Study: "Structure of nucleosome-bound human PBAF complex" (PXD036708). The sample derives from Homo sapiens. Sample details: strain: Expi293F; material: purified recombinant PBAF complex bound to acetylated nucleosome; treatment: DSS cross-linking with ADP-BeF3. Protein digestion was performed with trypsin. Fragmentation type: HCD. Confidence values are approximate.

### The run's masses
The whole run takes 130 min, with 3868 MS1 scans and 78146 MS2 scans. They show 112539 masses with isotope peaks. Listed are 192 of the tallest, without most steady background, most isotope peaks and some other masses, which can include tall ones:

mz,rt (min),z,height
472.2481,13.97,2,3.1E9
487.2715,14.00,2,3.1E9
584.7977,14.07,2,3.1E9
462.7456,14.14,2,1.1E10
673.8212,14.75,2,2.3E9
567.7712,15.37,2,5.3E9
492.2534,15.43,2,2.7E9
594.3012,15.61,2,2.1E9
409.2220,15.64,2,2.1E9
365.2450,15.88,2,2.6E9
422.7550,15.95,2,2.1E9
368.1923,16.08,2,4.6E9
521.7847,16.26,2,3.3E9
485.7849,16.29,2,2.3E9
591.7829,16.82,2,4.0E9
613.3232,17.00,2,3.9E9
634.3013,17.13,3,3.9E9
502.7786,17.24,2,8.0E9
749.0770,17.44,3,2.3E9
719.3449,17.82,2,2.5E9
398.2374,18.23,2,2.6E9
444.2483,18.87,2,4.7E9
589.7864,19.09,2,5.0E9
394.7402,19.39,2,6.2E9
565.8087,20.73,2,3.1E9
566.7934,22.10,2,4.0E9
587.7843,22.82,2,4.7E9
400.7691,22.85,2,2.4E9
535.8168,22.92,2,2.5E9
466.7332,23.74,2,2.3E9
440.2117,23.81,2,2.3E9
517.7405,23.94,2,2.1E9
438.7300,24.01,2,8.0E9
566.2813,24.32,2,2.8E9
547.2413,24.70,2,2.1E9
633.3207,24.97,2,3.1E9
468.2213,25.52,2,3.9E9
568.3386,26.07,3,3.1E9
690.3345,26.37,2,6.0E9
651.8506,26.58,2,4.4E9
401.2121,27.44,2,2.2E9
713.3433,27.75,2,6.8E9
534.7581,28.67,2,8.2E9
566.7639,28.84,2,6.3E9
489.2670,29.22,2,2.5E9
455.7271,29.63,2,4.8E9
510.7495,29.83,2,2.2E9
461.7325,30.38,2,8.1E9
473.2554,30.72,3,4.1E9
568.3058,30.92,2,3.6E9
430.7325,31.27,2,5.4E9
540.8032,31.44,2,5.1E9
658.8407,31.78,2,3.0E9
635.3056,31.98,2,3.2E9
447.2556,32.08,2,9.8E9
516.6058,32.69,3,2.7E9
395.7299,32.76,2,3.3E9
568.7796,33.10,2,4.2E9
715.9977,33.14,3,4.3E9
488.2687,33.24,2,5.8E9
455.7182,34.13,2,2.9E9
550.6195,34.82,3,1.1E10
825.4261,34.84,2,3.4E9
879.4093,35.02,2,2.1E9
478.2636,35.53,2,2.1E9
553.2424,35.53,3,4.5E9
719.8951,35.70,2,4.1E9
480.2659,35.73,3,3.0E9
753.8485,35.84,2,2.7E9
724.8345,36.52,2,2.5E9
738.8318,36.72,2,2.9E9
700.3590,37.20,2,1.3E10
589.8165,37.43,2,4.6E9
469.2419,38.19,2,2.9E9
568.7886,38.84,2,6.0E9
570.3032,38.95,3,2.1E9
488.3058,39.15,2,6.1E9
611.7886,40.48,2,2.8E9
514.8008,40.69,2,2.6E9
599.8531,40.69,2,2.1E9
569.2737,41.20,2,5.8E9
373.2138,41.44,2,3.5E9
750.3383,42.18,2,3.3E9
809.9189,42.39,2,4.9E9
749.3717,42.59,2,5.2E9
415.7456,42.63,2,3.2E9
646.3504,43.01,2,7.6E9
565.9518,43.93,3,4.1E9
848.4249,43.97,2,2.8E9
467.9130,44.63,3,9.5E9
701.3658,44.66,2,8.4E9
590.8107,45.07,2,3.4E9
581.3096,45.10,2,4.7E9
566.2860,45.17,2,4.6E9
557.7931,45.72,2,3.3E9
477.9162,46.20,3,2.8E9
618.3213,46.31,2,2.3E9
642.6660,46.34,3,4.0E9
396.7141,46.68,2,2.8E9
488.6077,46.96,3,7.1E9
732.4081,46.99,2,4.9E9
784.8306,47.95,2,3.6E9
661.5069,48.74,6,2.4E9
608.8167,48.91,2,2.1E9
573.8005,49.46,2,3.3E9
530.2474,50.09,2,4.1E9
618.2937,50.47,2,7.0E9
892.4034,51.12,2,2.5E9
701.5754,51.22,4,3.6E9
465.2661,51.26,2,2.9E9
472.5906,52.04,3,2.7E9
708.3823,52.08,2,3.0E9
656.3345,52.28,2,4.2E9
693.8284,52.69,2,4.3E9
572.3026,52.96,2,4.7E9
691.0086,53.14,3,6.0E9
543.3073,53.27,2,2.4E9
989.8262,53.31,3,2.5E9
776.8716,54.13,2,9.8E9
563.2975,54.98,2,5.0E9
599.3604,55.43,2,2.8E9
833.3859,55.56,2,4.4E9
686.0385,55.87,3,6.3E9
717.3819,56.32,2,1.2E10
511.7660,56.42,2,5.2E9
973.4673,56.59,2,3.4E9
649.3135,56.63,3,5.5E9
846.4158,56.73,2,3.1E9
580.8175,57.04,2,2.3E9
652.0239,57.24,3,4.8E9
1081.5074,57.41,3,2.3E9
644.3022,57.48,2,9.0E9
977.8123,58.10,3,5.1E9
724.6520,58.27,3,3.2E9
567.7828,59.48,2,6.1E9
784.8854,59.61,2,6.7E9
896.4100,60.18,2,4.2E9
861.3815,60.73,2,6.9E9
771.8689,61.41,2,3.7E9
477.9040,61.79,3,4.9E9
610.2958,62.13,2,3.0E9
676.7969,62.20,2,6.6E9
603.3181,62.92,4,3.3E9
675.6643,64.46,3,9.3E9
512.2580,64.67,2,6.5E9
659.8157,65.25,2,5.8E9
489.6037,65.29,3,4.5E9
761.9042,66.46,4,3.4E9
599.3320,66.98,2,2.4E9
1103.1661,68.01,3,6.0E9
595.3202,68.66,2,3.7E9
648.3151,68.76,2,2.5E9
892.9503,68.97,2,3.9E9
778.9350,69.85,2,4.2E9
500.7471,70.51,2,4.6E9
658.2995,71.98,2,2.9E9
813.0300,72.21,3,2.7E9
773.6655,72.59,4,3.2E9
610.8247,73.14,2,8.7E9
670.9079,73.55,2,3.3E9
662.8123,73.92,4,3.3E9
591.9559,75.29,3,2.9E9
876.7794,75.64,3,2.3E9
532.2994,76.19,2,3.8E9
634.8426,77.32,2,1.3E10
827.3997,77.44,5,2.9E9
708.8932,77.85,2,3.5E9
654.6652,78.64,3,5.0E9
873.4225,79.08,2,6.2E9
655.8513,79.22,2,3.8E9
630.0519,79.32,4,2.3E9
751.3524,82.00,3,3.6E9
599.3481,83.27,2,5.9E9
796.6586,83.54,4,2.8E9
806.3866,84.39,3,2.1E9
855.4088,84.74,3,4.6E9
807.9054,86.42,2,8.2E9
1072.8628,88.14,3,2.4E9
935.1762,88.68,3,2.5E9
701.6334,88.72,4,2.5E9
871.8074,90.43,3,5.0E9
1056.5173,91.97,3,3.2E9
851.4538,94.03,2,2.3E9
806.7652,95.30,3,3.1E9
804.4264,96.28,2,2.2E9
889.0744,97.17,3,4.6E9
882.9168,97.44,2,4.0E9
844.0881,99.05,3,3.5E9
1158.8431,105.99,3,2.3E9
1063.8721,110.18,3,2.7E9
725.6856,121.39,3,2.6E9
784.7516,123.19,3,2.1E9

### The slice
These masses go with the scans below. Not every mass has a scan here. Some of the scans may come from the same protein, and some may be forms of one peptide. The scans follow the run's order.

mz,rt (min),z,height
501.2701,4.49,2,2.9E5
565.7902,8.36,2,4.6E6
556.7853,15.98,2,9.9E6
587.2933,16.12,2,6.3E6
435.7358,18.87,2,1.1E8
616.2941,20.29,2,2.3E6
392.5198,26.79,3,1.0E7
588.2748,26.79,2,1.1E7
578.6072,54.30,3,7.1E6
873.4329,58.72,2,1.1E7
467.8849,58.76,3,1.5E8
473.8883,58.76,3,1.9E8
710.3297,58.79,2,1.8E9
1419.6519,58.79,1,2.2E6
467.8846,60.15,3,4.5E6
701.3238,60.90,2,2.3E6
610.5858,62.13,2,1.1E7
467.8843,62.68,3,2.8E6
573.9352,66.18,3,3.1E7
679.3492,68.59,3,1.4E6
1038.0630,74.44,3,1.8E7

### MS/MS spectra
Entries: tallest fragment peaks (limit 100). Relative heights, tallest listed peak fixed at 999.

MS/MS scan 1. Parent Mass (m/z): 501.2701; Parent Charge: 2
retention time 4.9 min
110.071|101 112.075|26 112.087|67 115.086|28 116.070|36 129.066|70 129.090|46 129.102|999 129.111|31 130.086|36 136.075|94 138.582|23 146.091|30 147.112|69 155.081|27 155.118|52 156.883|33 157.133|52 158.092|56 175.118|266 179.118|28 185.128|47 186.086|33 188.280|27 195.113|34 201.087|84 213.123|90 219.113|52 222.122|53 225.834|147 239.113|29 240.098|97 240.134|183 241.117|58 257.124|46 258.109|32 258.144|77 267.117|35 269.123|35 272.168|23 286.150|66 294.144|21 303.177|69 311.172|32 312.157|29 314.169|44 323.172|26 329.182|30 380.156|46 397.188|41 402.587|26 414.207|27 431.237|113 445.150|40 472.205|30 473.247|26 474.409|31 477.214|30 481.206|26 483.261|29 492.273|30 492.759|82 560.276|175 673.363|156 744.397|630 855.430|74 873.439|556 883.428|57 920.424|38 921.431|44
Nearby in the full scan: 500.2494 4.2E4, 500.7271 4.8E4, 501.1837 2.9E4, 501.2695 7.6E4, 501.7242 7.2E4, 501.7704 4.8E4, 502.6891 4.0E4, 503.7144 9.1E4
Possible sequences:
  KEALEQQR: 99%
Ion assignments: [(744.40, "y6"), (873.44, "y7"), (175.12, "y1"), (240.13, "b2-H2O"), (560.28, "y4"), (673.36, "y5"), (431.24, "y3"), (240.10, "internal EQ-H2O"), (213.12, "b4-NH3(2+)"), (201.09, "internal EA"), (492.76, "precursor-NH3(2+)"), (258.14, "b2"), (855.43, "y7-H2O"), (303.18, "y2"), (112.09, "imm R-NH3"), (286.15, "y2-NH3"), (241.12, "b2-NH3"), (158.09, "y1-NH3"), (157.13, "internal AL-CO"), (185.13, "internal AL"), (257.12, "internal QQ"), (314.17, "internal EAL"), (258.11, "internal EQ"), (311.17, "b3-H2O"), (129.11, "imm R"), (329.18, "b3"), (312.16, "b3-NH3"), (414.21, "y3-NH3")]

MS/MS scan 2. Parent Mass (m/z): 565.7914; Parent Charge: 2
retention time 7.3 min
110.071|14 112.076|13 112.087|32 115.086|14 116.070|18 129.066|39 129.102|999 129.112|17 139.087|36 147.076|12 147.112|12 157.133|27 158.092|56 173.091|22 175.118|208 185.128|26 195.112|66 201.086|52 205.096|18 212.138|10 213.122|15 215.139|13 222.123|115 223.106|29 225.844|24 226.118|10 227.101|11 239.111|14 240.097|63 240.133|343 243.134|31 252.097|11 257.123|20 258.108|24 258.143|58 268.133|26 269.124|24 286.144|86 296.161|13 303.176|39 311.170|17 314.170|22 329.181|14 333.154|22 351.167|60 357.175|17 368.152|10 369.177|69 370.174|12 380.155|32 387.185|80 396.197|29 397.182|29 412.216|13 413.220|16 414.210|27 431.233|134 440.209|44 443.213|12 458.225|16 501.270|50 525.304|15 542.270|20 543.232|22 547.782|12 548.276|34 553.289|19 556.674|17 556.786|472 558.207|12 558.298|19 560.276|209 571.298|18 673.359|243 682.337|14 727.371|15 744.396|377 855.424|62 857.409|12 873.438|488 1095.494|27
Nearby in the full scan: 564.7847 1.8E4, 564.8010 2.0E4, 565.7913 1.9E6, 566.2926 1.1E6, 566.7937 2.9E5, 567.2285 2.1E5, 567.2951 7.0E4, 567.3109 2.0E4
Relative to scan 1, the neutral mass is about 129.04 Da heavier. The peaks in common include that scan's y1, y2, y3, y4, y5, y6 and y7. Shifted by that mass: scan 1's b2 to 387.19 (b3 here), b3 to 458.23 (b4 here).
Possible sequences:
  EKEALEQQR: 99%
Ion assignments: [(873.44, "y7"), (556.79, "precursor-H2O(2+)"), (744.40, "y6"), (240.13, "b2-H2O"), (673.36, "y5"), (560.28, "y4"), (175.12, "y1"), (431.23, "y3"), (387.19, "b3"), (369.18, "b3-H2O"), (240.10, "internal EQ-H2O"), (855.42, "y7-H2O"), (258.14, "b2"), (158.09, "y1-NH3"), (201.09, "internal EA"), (501.27, "y8(2+)"), (440.21, "b4-H2O"), (303.18, "y2"), (112.09, "imm R-NH3"), (243.13, "internal LE"), (157.13, "internal AL-CO"), (414.21, "y3-NH3"), (185.13, "internal AL"), (258.11, "internal EQ"), (173.09, "internal EA-CO"), (314.17, "internal EAL"), (257.12, "internal QQ"), (542.27, "y4-H2O"), (129.11, "imm R"), (311.17, "internal KEA-H2O"), (458.23, "b4"), (727.37, "y6-NH3"), (682.34, "b6-H2O"), (329.18, "internal KEA"), (296.16, "internal EAL-H2O"), (215.14, "internal LE-CO"), (443.21, "internal EALE")]

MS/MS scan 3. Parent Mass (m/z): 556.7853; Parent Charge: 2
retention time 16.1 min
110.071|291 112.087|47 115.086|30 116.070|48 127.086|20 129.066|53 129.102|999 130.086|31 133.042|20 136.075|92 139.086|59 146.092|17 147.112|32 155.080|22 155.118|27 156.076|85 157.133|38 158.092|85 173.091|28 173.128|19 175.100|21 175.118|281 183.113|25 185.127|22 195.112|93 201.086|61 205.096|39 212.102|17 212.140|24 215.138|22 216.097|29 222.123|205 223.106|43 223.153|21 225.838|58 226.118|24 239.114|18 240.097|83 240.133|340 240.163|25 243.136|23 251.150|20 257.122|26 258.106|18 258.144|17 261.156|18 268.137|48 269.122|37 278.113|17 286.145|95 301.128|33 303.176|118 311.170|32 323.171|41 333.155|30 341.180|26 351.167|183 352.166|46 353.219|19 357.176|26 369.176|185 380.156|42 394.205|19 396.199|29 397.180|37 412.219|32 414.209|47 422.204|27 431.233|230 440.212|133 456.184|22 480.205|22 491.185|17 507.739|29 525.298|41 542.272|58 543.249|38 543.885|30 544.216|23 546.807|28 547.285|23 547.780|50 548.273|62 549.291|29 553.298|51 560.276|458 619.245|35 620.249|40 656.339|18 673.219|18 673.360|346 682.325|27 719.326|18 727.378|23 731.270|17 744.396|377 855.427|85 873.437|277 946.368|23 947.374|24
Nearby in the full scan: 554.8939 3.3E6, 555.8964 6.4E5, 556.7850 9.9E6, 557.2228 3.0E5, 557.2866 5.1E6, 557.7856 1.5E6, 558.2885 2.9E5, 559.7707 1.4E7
Relative to scan 2, this peptide measures about 18.01 Da lighter. Shared peaks include scan 2's y1, y2, y3, y4, y5, y6 and y7. Moved by the same mass: scan 2's b2 to 240.13, b3 to 369.18, b4 to 440.21.
Possible sequences:
  [Glu->pyro-Glu]-EKEALEQQR: 70%
  another sequence or form: 30%
Ion assignments: [(560.28, "y4"), (744.40, "y6"), (673.36, "y5"), (240.13, "b2"), (175.12, "y1"), (873.44, "y7"), (431.23, "y3"), (222.12, "b2-H2O"), (369.18, "b3"), (351.17, "b3-H2O"), (440.21, "b4"), (303.18, "y2"), (158.09, "y1-NH3"), (855.43, "y7-H2O"), (240.10, "internal EQ-H2O"), (548.27, "precursor-NH3(2+)"), (201.09, "internal EA"), (553.30, "b5"), (547.78, "precursor-H2O(2+)"), (414.21, "y3-NH3"), (112.09, "imm R-NH3"), (223.11, "b2-NH3"), (525.30, "a5"), (543.25, "y4-NH3"), (157.13, "internal AL-CO"), (412.22, "a4"), (333.16, "b6-NH3(2+)"), (173.09, "internal EA-CO"), (422.20, "b4-H2O"), (257.12, "internal QQ"), (341.18, "a3"), (212.14, "a2"), (185.13, "internal AL"), (656.34, "y5-NH3"), (258.11, "internal EQ"), (258.14, "internal KE")]

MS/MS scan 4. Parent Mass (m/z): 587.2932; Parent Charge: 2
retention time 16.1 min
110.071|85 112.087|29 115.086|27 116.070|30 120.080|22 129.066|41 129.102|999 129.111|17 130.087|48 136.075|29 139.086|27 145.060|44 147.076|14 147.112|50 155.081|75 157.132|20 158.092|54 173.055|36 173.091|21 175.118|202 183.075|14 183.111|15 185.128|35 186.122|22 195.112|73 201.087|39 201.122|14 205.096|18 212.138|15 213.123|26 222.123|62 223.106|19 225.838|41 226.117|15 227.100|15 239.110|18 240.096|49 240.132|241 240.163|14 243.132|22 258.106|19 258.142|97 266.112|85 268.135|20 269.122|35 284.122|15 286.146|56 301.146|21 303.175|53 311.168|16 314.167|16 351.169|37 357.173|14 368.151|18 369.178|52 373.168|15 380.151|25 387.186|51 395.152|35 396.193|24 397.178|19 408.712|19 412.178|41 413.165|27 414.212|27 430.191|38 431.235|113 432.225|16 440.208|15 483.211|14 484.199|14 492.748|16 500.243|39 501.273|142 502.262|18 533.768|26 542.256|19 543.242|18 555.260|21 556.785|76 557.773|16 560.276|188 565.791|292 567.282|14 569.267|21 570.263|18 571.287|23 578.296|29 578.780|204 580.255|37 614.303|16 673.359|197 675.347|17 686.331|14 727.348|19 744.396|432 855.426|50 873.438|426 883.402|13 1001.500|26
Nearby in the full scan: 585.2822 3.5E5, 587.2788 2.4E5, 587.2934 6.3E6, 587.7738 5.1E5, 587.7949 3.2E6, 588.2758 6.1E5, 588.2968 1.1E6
Compared with scan 2, the neutral mass is about 43.00 Da heavier. The peaks in common include that scan's y1, y2, y3, y4, y5, y6, y7 and y8(2+). Shifted by that mass: that scan's b2 to 301.15, b3 to 430.19.
Possible sequences:
  [Carbamyl]-EKEALEQQR: 90%
Ion assignments: [(744.40, "y6"), (873.44, "y7"), (240.13, "internal KE-H2O"), (578.78, "precursor-NH3(2+)"), (175.12, "y1"), (673.36, "y5"), (560.28, "y4"), (501.27, "y8(2+)"), (431.24, "y3"), (258.14, "internal KE"), (286.15, "y2-NH3"), (158.09, "y1-NH3"), (303.18, "y2"), (855.43, "y7-H2O"), (240.10, "internal EQ-H2O"), (145.06, "a1"), (412.18, "b3-H2O"), (500.24, "b8(2+)"), (201.09, "internal EA"), (430.19, "b3"), (173.06, "b1"), (185.13, "internal AL"), (112.09, "imm R-NH3"), (414.21, "y3-NH3"), (413.17, "b3-NH3"), (243.13, "internal LE"), (301.15, "b2"), (173.09, "internal EA-CO"), (157.13, "internal AL-CO"), (258.11, "internal EQ"), (129.11, "imm R"), (284.12, "b2-NH3"), (183.08, "internal EA-H2O"), (484.20, "b4-NH3")]

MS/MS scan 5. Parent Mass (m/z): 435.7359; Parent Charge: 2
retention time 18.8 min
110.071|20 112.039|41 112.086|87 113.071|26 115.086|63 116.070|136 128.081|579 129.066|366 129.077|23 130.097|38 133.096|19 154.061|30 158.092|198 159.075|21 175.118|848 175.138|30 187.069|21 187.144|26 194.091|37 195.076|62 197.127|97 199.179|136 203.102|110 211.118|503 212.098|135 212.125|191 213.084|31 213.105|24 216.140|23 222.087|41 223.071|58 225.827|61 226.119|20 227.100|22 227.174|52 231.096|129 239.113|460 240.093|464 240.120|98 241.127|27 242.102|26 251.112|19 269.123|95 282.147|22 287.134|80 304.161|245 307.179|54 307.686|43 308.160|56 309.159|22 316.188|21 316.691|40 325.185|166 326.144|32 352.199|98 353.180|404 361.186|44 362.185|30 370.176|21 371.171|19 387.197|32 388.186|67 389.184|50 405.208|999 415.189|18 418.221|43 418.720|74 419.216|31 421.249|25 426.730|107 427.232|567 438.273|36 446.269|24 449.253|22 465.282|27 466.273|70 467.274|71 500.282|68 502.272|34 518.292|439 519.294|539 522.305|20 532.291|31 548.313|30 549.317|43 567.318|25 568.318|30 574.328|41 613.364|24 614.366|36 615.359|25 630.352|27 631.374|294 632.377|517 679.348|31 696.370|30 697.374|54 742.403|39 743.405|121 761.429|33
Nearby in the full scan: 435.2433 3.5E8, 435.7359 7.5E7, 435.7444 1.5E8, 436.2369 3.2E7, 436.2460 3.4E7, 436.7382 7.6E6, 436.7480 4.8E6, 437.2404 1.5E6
Possible sequences:
  [Gln->pyro-Glu]-QQLLTER: 99%
Ion assignments: [(405.21, "y3"), (175.12, "y1"), (518.29, "y4"), (353.18, "b3"), (631.37, "y5"), (304.16, "y2"), (158.09, "y1-NH3"), (325.19, "a3"), (199.18, "internal LL-CO"), (231.10, "internal TE"), (203.10, "internal TE-CO"), (426.73, "precursor-H2O(2+)"), (112.09, "imm R-NH3"), (287.13, "y2-NH3"), (500.28, "y4-H2O"), (388.19, "y3-NH3"), (223.07, "b2-NH3"), (227.17, "internal LL"), (222.09, "b2-H2O"), (112.04, "b1"), (742.40, "y6-NH3"), (387.20, "y3-H2O"), (213.08, "internal TE-H2O"), (567.32, "b5"), (613.36, "y5-H2O"), (316.19, "y5(2+)")]

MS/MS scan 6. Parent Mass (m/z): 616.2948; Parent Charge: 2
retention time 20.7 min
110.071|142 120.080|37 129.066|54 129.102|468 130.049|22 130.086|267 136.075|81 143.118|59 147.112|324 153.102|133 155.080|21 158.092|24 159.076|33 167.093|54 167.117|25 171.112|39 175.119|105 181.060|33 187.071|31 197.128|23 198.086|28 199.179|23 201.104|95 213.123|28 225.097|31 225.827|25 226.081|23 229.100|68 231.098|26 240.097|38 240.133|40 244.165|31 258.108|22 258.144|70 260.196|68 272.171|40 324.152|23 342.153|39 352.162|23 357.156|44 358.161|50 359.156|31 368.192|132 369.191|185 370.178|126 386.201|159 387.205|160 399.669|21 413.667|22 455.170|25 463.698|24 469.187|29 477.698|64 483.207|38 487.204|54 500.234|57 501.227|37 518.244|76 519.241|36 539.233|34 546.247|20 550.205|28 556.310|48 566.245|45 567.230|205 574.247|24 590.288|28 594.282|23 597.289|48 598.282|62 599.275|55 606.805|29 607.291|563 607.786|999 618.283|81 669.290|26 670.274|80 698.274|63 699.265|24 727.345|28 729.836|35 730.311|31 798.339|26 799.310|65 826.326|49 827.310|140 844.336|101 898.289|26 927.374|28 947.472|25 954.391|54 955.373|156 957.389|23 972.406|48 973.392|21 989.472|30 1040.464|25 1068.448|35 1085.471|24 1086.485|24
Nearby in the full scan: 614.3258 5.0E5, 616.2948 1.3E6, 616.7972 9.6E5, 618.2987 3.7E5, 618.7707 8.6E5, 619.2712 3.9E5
Possible sequences:
  QNFH[Carbamidomethyl]MEQLK: 55%
  another sequence or form: 45%
Ion assignments: [(607.79, "precursor-NH3(2+)"), (607.29, "precursor-H2O(2+)"), (129.10, "y1-H2O"), (147.11, "y1"), (130.09, "y1-NH3"), (567.23, "b4-NH3"), (955.37, "b7-NH3"), (110.07, "imm H"), (827.31, "b6-NH3"), (844.34, "b6"), (260.20, "y2"), (477.70, "b7-H2O(2+)"), (698.27, "b5-NH3"), (954.39, "b7-H2O"), (826.33, "b6-H2O"), (972.41, "b7"), (566.25, "b4-H2O"), (342.15, "internal FH[Carbamidomethyl]"), (240.10, "internal EQ-H2O"), (120.08, "imm F"), (1068.45, "b8-NH3"), (225.10, "b2-H2O"), (989.47, "y7"), (455.17, "internal H[Carbamidomethyl]ME"), (1086.49, "y8-NH3"), (1085.47, "b8"), (226.08, "b2-NH3"), (413.67, "b6-H2O(2+)"), (258.11, "internal EQ")]

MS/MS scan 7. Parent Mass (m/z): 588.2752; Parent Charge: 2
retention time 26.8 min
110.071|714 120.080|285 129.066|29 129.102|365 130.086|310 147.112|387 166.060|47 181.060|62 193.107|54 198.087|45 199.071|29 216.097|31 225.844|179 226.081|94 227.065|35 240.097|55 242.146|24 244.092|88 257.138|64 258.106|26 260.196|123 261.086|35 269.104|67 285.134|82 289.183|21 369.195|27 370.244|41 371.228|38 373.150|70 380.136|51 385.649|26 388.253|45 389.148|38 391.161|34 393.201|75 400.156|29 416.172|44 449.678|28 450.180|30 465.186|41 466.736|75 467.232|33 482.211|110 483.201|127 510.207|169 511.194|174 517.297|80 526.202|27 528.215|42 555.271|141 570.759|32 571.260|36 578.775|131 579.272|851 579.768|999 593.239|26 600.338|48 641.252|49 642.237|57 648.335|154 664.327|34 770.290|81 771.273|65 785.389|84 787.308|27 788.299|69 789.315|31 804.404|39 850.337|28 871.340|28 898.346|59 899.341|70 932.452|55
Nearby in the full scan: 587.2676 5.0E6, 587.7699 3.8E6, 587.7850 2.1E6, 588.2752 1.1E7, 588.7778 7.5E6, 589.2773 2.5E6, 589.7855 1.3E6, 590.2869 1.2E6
Possible sequences:
  QN[Deamidated]FHMEQLK: 99%
Ion assignments: [(579.77, "precursor-NH3(2+)"), (579.27, "precursor-H2O(2+)"), (110.07, "imm H"), (147.11, "y1"), (129.10, "y1-H2O"), (130.09, "y1-NH3"), (120.08, "imm F"), (511.19, "b4-NH3"), (510.21, "b4-H2O"), (648.34, "y5"), (260.20, "y2"), (226.08, "b2-H2O"), (244.09, "b2"), (785.39, "y6"), (285.13, "internal FH"), (770.29, "b6-H2O"), (517.30, "y4"), (466.74, "y7(2+)"), (393.20, "y6(2+)"), (373.15, "b3-H2O"), (899.34, "b7-NH3"), (788.30, "b6"), (269.10, "internal HM"), (771.27, "b6-NH3"), (257.14, "internal FH-CO"), (898.35, "b7-H2O"), (642.24, "b5-NH3"), (240.10, "internal EQ-H2O"), (932.45, "y7"), (641.25, "b5-H2O"), (388.25, "y3"), (416.17, "internal FHM"), (528.22, "b4"), (370.24, "y3-H2O"), (371.23, "y3-NH3"), (389.15, "internal MEQ"), (227.07, "b2-NH3"), (391.16, "b3"), (216.10, "a2"), (450.18, "b7-H2O(2+) iso1"), (449.68, "b7-H2O(2+)"), (526.20, "internal HMEQ"), (385.65, "b6-H2O(2+)"), (258.11, "internal EQ")]

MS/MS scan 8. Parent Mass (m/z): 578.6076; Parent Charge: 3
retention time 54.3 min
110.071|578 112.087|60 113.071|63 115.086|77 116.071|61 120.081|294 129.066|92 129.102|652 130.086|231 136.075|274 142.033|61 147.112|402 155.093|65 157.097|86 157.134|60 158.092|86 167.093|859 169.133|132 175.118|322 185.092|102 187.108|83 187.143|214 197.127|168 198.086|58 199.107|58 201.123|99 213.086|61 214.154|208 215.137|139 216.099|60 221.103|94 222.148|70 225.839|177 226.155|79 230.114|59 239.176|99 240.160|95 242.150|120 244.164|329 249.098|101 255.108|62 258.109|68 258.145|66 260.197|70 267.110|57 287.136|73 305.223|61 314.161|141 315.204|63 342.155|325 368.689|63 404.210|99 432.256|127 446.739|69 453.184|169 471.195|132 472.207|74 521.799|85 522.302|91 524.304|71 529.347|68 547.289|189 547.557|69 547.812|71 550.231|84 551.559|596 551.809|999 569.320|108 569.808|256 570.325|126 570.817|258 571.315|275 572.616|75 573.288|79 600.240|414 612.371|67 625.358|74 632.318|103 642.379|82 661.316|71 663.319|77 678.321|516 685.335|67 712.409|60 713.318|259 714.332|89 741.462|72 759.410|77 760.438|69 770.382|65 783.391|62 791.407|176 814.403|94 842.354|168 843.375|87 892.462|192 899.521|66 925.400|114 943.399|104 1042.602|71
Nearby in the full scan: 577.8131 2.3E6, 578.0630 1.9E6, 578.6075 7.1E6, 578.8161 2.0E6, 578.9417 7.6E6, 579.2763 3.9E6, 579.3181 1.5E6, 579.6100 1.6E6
Possible sequences:
  H[Carbamidomethyl]FEELETIMDREK: 60%
  [Carbamidomethyl]-HFEELETIMDREK: 30%
  another sequence or form: 10%
Too few site-determining ions to place the modification firmly.
Ion assignments (best match): [(167.09, "a1"), (129.10, "y1-H2O"), (110.07, "imm H"), (678.32, "y5"), (600.24, "b4"), (147.11, "y1"), (342.16, "b2"), (120.08, "imm F"), (713.32, "b5"), (130.09, "y1-NH3"), (892.46, "y7"), (547.29, "y4"), (791.41, "y6"), (453.18, "b3-H2O"), (842.35, "b6"), (314.16, "a2"), (471.20, "b3"), (432.26, "y3"), (925.40, "b7-H2O"), (943.40, "b7"), (632.32, "y10(2+)"), (572.62, "precursor-H2O(3+)"), (472.21, "b7(2+)"), (446.74, "y7(2+)"), (258.15, "y2-H2O"), (770.38, "y12(2+)"), (112.09, "imm R-NH3")]

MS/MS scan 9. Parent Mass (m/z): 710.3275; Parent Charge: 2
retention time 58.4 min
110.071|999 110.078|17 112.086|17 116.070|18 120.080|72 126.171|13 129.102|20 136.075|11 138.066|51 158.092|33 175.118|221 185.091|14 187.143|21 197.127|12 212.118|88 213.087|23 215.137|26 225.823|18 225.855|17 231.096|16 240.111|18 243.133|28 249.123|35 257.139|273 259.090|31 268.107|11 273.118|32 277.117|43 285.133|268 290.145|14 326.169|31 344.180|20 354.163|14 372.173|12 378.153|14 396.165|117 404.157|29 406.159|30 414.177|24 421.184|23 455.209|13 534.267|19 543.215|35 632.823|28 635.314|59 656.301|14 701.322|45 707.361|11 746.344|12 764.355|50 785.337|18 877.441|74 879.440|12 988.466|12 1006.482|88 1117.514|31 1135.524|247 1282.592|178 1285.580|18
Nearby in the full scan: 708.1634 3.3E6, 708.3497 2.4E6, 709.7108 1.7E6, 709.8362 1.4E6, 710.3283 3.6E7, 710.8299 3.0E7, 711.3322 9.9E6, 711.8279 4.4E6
Possible sequences:
  HFEELETIMDR: 99%
Ion assignments: [(110.07, "imm H"), (257.14, "a2"), (285.13, "b2"), (1135.52, "y9"), (175.12, "y1"), (1282.59, "y10"), (396.17, "b3-H2O"), (1006.48, "y8"), (877.44, "y7"), (120.08, "imm F"), (635.31, "y5"), (764.36, "y6"), (701.32, "precursor-H2O(2+)"), (277.12, "internal FE"), (249.12, "internal FE-CO"), (543.22, "b4"), (158.09, "y1-NH3"), (273.12, "y2-NH3"), (259.09, "internal EE"), (1117.51, "y9-H2O"), (326.17, "internal LET-H2O"), (406.16, "internal FEE"), (404.16, "y3-NH3"), (243.13, "internal EL"), (215.14, "internal TI"), (414.18, "b3"), (213.09, "internal ET-H2O"), (421.18, "y3"), (187.14, "internal TI-CO"), (344.18, "internal LET"), (534.27, "y4"), (785.34, "b6"), (112.09, "imm R-NH3"), (231.10, "internal ET"), (354.16, "internal EEL-H2O"), (656.30, "b5"), (290.15, "y2"), (746.34, "y6-H2O"), (988.47, "y8-H2O"), (197.13, "internal TI-H2O"), (372.17, "internal EEL")]

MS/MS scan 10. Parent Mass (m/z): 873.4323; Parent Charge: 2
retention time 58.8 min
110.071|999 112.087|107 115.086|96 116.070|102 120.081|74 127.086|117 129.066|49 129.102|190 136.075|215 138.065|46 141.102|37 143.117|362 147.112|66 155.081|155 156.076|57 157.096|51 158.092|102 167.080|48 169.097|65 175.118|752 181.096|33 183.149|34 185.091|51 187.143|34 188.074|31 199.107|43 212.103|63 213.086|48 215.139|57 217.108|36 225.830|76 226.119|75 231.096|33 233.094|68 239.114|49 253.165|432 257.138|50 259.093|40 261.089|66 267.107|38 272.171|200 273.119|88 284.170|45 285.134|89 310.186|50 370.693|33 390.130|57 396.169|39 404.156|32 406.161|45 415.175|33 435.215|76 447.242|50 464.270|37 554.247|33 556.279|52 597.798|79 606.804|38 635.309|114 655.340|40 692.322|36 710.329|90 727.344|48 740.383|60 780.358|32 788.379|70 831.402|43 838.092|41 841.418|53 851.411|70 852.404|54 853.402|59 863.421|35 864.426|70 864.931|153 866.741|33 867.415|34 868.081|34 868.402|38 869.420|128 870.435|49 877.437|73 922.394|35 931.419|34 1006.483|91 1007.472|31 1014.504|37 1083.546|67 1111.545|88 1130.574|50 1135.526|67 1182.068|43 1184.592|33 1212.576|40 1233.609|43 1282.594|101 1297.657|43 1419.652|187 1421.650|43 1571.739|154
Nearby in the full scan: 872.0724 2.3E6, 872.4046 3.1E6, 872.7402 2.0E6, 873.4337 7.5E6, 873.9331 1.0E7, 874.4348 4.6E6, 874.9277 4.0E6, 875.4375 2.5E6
Against scan 9, the neutral mass is about 326.21 Da heavier. Shared peaks include that scan's y1, y5, y7, y8, y9 and y10. Shifted by that mass: scan 9's b3 to 740.38 (b5 here), b4 to 869.42 (b6 here), b6 to 1111.55 (b8 here).
Possible sequences:
  [Carbamidomethyl]-LRHFEELETIMDR: 80%
  another sequence or form: 20%
Ion assignments: [(110.07, "imm H"), (175.12, "y1"), (143.12, "a1"), (1419.65, "y11"), (1571.74, "b12"), (869.42, "b6"), (635.31, "y5"), (112.09, "imm R-NH3"), (158.09, "y1-NH3"), (1282.59, "y10"), (1006.48, "y8"), (710.33, "y11(2+)"), (285.13, "internal HF"), (1111.55, "b8"), (273.12, "y2-NH3"), (597.80, "b9-H2O(2+)"), (435.22, "b6(2+)"), (120.08, "imm F"), (877.44, "y7"), (788.38, "y12(2+)"), (864.43, "precursor-H2O(2+)"), (851.41, "b6-H2O"), (1135.53, "y9"), (740.38, "b5"), (853.40, "b6-NH3 iso1"), (215.14, "internal TI"), (852.40, "b6-NH3"), (556.28, "b8(2+)"), (257.14, "internal HF-CO"), (447.24, "b3-NH3"), (310.19, "b2-NH3"), (213.09, "internal ET-H2O"), (406.16, "internal FEE"), (259.09, "internal EE"), (606.80, "b9(2+)"), (464.27, "b3"), (187.14, "internal TI-CO"), (231.10, "internal ET"), (404.16, "y3-NH3")]

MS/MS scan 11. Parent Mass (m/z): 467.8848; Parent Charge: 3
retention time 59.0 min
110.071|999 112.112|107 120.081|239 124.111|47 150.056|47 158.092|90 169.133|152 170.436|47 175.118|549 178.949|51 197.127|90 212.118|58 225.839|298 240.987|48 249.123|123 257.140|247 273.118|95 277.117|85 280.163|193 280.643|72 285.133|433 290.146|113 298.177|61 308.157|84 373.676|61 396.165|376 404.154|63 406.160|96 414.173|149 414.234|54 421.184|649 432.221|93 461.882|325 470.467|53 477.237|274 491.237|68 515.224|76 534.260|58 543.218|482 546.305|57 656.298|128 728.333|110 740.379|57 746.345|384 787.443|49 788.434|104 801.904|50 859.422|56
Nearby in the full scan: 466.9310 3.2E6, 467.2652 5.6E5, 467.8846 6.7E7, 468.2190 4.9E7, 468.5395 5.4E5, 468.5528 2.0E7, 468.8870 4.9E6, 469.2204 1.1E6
Relative to scan 9, this peptide measures about 18.01 Da lighter. Recurring here: that scan's b2, b3, b4, b5, y1, y2, y3 and y4. Shifted by that mass: scan 9's y6 to 746.35, y7 to 859.42.
Possible sequences:
  HFEELET[Dehydrated]IMDR: 60%
  HFEELE[Dehydrated]TIMDR: 30%
Too few site-determining ions to place the modification firmly.
Ion assignments (best match): [(110.07, "imm H"), (421.18, "y3"), (175.12, "y1"), (543.22, "b4"), (285.13, "b2"), (746.35, "y6"), (396.17, "b3-H2O"), (461.88, "precursor-H2O(3+)"), (257.14, "a2"), (120.08, "imm F"), (169.13, "internal T[Dehydrated]I-CO"), (414.17, "b3"), (656.30, "b5"), (249.12, "internal FE-CO"), (290.15, "y2"), (728.33, "y6-H2O"), (406.16, "internal FEE"), (273.12, "y2-NH3"), (158.09, "y1-NH3"), (197.13, "internal T[Dehydrated]I"), (277.12, "internal FE"), (515.22, "a4"), (491.24, "b8(2+)"), (404.15, "y3-NH3"), (373.68, "y6(2+)"), (534.26, "y4"), (859.42, "y7")]

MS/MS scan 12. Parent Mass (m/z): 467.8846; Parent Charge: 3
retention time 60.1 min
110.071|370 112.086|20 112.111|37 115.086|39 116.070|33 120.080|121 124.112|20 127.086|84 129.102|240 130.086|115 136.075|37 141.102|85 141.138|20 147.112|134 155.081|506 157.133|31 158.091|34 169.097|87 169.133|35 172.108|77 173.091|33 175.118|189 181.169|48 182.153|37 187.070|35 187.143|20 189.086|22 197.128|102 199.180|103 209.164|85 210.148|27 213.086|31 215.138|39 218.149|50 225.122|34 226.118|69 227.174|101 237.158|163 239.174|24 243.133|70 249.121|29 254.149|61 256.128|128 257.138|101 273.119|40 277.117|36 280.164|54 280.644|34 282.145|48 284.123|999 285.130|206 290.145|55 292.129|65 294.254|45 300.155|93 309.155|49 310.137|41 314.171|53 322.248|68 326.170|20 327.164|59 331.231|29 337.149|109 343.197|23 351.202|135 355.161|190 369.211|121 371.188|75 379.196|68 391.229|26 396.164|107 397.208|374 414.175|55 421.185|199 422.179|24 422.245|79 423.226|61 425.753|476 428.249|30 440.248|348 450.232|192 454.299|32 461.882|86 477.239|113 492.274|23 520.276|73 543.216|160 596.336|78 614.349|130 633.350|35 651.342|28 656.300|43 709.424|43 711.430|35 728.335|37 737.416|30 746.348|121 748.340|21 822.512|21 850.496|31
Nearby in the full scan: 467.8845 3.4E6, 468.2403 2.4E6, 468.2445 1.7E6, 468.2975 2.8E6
Compared with scan 9, the neutral mass is about 18.01 Da lighter. Recurring here: that scan's b2, b3, b4, b5, y1, y2 and y3. Moved by the same mass: that scan's y6 to 746.35.
Possible sequences:
  HFEELET[Dehydrated]IMDR: 70%
  HFEELE[Dehydrated]TIMDR: 15%
Too few site-determining ions to place the modification firmly.
Ion assignments (best match): [(110.07, "imm H"), (285.13, "b2"), (421.19, "y3"), (175.12, "y1"), (543.22, "b4"), (746.35, "y6"), (120.08, "imm F"), (396.16, "b3-H2O"), (257.14, "a2"), (300.16, "y5-H2O(2+)"), (461.88, "precursor-H2O(3+)"), (414.18, "b3"), (290.15, "y2"), (309.16, "y5(2+)"), (656.30, "b5"), (273.12, "y2-NH3"), (728.34, "y6-H2O"), (158.09, "y1-NH3"), (326.17, "internal LET[Dehydrated]"), (112.09, "imm R-NH3")]

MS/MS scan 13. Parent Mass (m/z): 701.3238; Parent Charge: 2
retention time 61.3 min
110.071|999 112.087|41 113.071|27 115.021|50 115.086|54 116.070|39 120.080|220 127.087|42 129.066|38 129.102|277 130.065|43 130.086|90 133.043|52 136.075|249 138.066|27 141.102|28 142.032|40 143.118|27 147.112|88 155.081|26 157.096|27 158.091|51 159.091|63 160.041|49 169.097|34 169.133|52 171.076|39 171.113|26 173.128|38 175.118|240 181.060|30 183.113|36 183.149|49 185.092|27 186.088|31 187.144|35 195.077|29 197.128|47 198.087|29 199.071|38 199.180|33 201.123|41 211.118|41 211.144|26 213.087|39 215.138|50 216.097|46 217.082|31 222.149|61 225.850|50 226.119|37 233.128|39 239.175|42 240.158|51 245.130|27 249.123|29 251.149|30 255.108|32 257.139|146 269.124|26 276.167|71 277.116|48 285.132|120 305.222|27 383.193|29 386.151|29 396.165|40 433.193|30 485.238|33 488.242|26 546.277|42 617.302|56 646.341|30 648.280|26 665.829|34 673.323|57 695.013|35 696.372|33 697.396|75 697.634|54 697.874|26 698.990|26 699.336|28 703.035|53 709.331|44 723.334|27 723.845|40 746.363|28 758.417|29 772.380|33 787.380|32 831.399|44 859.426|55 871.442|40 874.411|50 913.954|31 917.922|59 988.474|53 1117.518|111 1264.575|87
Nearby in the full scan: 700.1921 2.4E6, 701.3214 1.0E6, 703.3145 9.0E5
Relative to scan 9, the neutral mass is about 18.01 Da lighter. Recurring here: that scan's b2 and y1. Moved by the same mass: scan 9's y5 to 617.30, y7 to 859.43, y8 to 988.47, y9 to 1117.52, y10 to 1264.58.
Possible sequences:
  HFEELETIMD[Dehydrated]R: 85%
  HFEELET[Dehydrated]IMDR: 5%
Too few site-determining ions to place the modification firmly.
Ion assignments (best match): [(110.07, "imm H"), (175.12, "y1"), (120.08, "imm F"), (257.14, "a2"), (285.13, "b2"), (1117.52, "y9"), (1264.58, "y10"), (617.30, "y5"), (859.43, "y7"), (988.47, "y8"), (158.09, "y1-NH3"), (112.09, "imm R-NH3"), (396.17, "b3-H2O"), (255.11, "y2-NH3"), (386.15, "y3-NH3")]

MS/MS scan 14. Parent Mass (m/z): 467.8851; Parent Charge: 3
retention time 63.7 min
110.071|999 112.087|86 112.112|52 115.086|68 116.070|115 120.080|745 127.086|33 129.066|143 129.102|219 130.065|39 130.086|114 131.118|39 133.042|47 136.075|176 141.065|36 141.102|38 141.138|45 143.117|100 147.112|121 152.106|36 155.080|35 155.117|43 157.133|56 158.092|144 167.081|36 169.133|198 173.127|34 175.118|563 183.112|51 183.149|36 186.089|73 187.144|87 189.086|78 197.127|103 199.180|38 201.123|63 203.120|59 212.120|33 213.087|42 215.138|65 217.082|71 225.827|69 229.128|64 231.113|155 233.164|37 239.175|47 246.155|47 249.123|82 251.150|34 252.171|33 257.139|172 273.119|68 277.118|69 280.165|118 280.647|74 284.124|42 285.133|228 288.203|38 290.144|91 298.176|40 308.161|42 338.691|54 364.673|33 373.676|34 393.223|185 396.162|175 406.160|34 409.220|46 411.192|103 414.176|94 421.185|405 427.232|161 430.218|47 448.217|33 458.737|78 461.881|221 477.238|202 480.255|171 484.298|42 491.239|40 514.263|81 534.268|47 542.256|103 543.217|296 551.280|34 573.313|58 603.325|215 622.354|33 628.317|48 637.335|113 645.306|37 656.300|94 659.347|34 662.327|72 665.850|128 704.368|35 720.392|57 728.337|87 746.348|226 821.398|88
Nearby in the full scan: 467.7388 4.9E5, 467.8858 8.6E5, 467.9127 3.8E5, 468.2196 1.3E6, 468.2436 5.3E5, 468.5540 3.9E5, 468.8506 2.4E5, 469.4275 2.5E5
Compared with scan 9, the neutral mass is about 18.01 Da lighter. The peaks in common include scan 9's b2, b3, b4, b5, y1, y2, y3 and y4. Moved by the same mass: that scan's y6 to 746.35.
Possible sequences:
  HFEELET[Dehydrated]IMDR: 55%
  HFEELE[Dehydrated]TIMDR: 35%
Too few site-determining ions to place the modification firmly.
Ion assignments (best match): [(110.07, "imm H"), (120.08, "imm F"), (175.12, "y1"), (421.19, "y3"), (543.22, "b4"), (285.13, "b2"), (746.35, "y6"), (461.88, "precursor-H2O(3+)"), (169.13, "internal T[Dehydrated]I-CO"), (396.16, "b3-H2O"), (257.14, "a2"), (158.09, "y1-NH3"), (197.13, "internal T[Dehydrated]I"), (414.18, "b3"), (656.30, "b5"), (290.14, "y2"), (728.34, "y6-H2O"), (112.09, "imm R-NH3"), (249.12, "internal FE-CO"), (277.12, "internal FE"), (273.12, "y2-NH3"), (534.27, "y4"), (430.22, "y7(2+)"), (213.09, "internal ET[Dehydrated]"), (491.24, "b8(2+)"), (373.68, "y6(2+)"), (406.16, "internal FEE"), (364.67, "y6-H2O(2+)")]

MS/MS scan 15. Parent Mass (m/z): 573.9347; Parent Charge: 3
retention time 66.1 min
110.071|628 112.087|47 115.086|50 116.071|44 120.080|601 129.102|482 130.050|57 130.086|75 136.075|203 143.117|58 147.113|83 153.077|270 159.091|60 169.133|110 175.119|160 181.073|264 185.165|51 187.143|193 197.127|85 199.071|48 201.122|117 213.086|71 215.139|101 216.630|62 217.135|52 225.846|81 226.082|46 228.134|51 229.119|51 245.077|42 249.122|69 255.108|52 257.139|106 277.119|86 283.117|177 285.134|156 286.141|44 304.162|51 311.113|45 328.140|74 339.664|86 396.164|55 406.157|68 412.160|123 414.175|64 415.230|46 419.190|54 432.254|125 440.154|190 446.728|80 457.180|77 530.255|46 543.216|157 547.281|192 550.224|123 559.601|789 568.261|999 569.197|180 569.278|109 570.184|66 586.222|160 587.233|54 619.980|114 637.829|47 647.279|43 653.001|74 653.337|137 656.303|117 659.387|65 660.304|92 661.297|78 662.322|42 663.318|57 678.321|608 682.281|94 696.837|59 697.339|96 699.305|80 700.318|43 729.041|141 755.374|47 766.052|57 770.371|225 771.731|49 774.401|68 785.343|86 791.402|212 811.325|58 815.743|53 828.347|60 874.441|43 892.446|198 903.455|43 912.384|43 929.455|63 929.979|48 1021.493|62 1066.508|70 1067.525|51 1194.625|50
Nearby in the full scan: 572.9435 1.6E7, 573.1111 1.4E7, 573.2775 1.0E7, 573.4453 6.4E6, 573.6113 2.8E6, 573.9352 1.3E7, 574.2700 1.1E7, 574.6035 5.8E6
Possible sequences:
  [Carbamyl]-HFEELETIMDREK: 85%
  another sequence or form: 15%
Ion assignments: [(568.26, "precursor-NH3(3+)"), (110.07, "imm H"), (678.32, "y5"), (120.08, "imm F"), (129.10, "y1-H2O"), (153.08, "a1"), (181.07, "b1"), (770.37, "y12(2+)"), (791.40, "y6"), (892.45, "y7"), (187.14, "internal TI-CO"), (547.28, "y4"), (586.22, "b4"), (432.25, "y3"), (215.14, "internal TI"), (697.34, "y11(2+) iso1"), (660.30, "y5-H2O"), (339.66, "y5(2+)"), (277.12, "internal FE"), (197.13, "internal TI-H2O"), (147.11, "y1"), (699.31, "b5"), (446.73, "y7(2+)"), (661.30, "y5-NH3"), (457.18, "b3"), (130.09, "y1-NH3"), (328.14, "b2"), (249.12, "internal FE-CO"), (406.16, "internal FEE"), (1021.49, "y8"), (216.63, "y3(2+)"), (828.35, "b6"), (696.84, "y11(2+)"), (112.09, "imm R-NH3"), (415.23, "y3-NH3"), (530.26, "y4-NH3"), (874.44, "y7-H2O")]

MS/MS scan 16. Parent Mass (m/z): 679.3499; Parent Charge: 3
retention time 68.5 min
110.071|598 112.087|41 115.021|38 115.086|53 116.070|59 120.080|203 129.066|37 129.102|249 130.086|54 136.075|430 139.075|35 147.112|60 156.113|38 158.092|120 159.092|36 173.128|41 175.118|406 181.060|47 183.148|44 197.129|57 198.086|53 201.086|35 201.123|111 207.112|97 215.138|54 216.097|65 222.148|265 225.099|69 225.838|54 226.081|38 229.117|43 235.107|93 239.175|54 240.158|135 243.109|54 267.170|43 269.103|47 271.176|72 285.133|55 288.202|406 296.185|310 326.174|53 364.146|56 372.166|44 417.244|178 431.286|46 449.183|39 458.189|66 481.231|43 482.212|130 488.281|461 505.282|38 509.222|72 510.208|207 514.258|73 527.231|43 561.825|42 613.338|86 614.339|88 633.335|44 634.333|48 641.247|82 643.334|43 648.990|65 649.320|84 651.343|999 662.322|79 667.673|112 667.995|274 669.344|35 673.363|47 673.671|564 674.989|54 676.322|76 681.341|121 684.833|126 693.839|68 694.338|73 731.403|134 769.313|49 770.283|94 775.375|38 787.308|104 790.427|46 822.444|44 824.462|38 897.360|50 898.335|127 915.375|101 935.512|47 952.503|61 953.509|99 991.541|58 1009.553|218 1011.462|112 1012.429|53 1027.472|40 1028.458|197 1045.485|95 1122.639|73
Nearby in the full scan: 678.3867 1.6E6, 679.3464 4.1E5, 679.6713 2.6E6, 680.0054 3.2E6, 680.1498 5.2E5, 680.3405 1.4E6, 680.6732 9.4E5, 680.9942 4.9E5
Possible sequences:
  QNFHMEQLKYAELRAR with an M+2 precursor: 85%
  another sequence or form: 15%
Ion assignments: [(110.07, "imm H"), (136.08, "imm Y"), (175.12, "y1"), (510.21, "b4-NH3"), (120.08, "imm F"), (1028.46, "b8"), (898.34, "b7-NH3"), (158.09, "y1-NH3"), (787.31, "b6"), (915.38, "b7"), (953.51, "y15(2+)"), (770.28, "b6-NH3"), (641.25, "b5-NH3"), (509.22, "b4-H2O"), (225.10, "b2-H2O"), (458.19, "b7(2+)"), (364.15, "internal YAE"), (243.11, "b2"), (897.36, "b7-H2O"), (769.31, "b6-H2O"), (372.17, "b3-H2O"), (527.23, "b4"), (112.09, "imm R-NH3"), (449.18, "b7-H2O(2+)"), (226.08, "b2-NH3")]

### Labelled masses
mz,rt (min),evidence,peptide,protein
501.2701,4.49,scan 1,KEALEQQR,SMARCC1
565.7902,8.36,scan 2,EKEALEQQR,SMARCC1
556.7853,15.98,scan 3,[Glu->pyro-Glu]-EKEALEQQR (uncertain),"SMARCC1, if the peptide is right"
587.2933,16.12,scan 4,[Carbamyl]-EKEALEQQR,SMARCC1
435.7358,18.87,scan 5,[Gln->pyro-Glu]-QQLLTER,SMARCC1
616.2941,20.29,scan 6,QNFH[Carbamidomethyl]MEQLK (uncertain),"SMARCC1, if the peptide is right"
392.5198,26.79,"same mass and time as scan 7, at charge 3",QN[Deamidated]FHMEQLK,SMARCC1
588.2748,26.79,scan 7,QN[Deamidated]FHMEQLK,SMARCC1
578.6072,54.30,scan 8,H[Carbamidomethyl]FEELETIMDREK (site uncertain),SMARCC1
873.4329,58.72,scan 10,[Carbamidomethyl]-LRHFEELETIMDR (uncertain),"SMARCC1 (or a close relative), if the peptide is right"
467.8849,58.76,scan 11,HFEELET[Dehydrated]IMDR (site uncertain),SMARCC1 (or a close relative)
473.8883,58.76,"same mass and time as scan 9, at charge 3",HFEELETIMDR,SMARCC1 (or a close relative)
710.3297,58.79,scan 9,HFEELETIMDR,SMARCC1 (or a close relative)
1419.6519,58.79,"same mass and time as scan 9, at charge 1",HFEELETIMDR,SMARCC1 (or a close relative)
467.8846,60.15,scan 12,HFEELET[Dehydrated]IMDR (site uncertain),SMARCC1 (or a close relative)
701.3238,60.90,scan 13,HFEELETIMD[Dehydrated]R (site uncertain),SMARCC1 (or a close relative)
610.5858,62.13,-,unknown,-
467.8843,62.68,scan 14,HFEELET[Dehydrated]IMDR (site uncertain),SMARCC1 (or a close relative)
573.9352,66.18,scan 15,[Carbamyl]-HFEELETIMDREK,SMARCC1
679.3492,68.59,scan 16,QNFHMEQLKYAELRAR with an M+2 precursor,SMARCC1
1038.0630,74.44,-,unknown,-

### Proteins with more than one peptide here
- Scans 1, 2, 4, 5, 7, 8, 9, 11, 12, 13, 14, 15 and 16: 7 peptides of SWI/SNF complex subunit SMARCC1 (SMARCC1, Q92922). These scans cover residues 913-955 of its 1105 residues. 1 of the peptides could also come from a close relative. Scans 3, 6 and 10 may belong here too.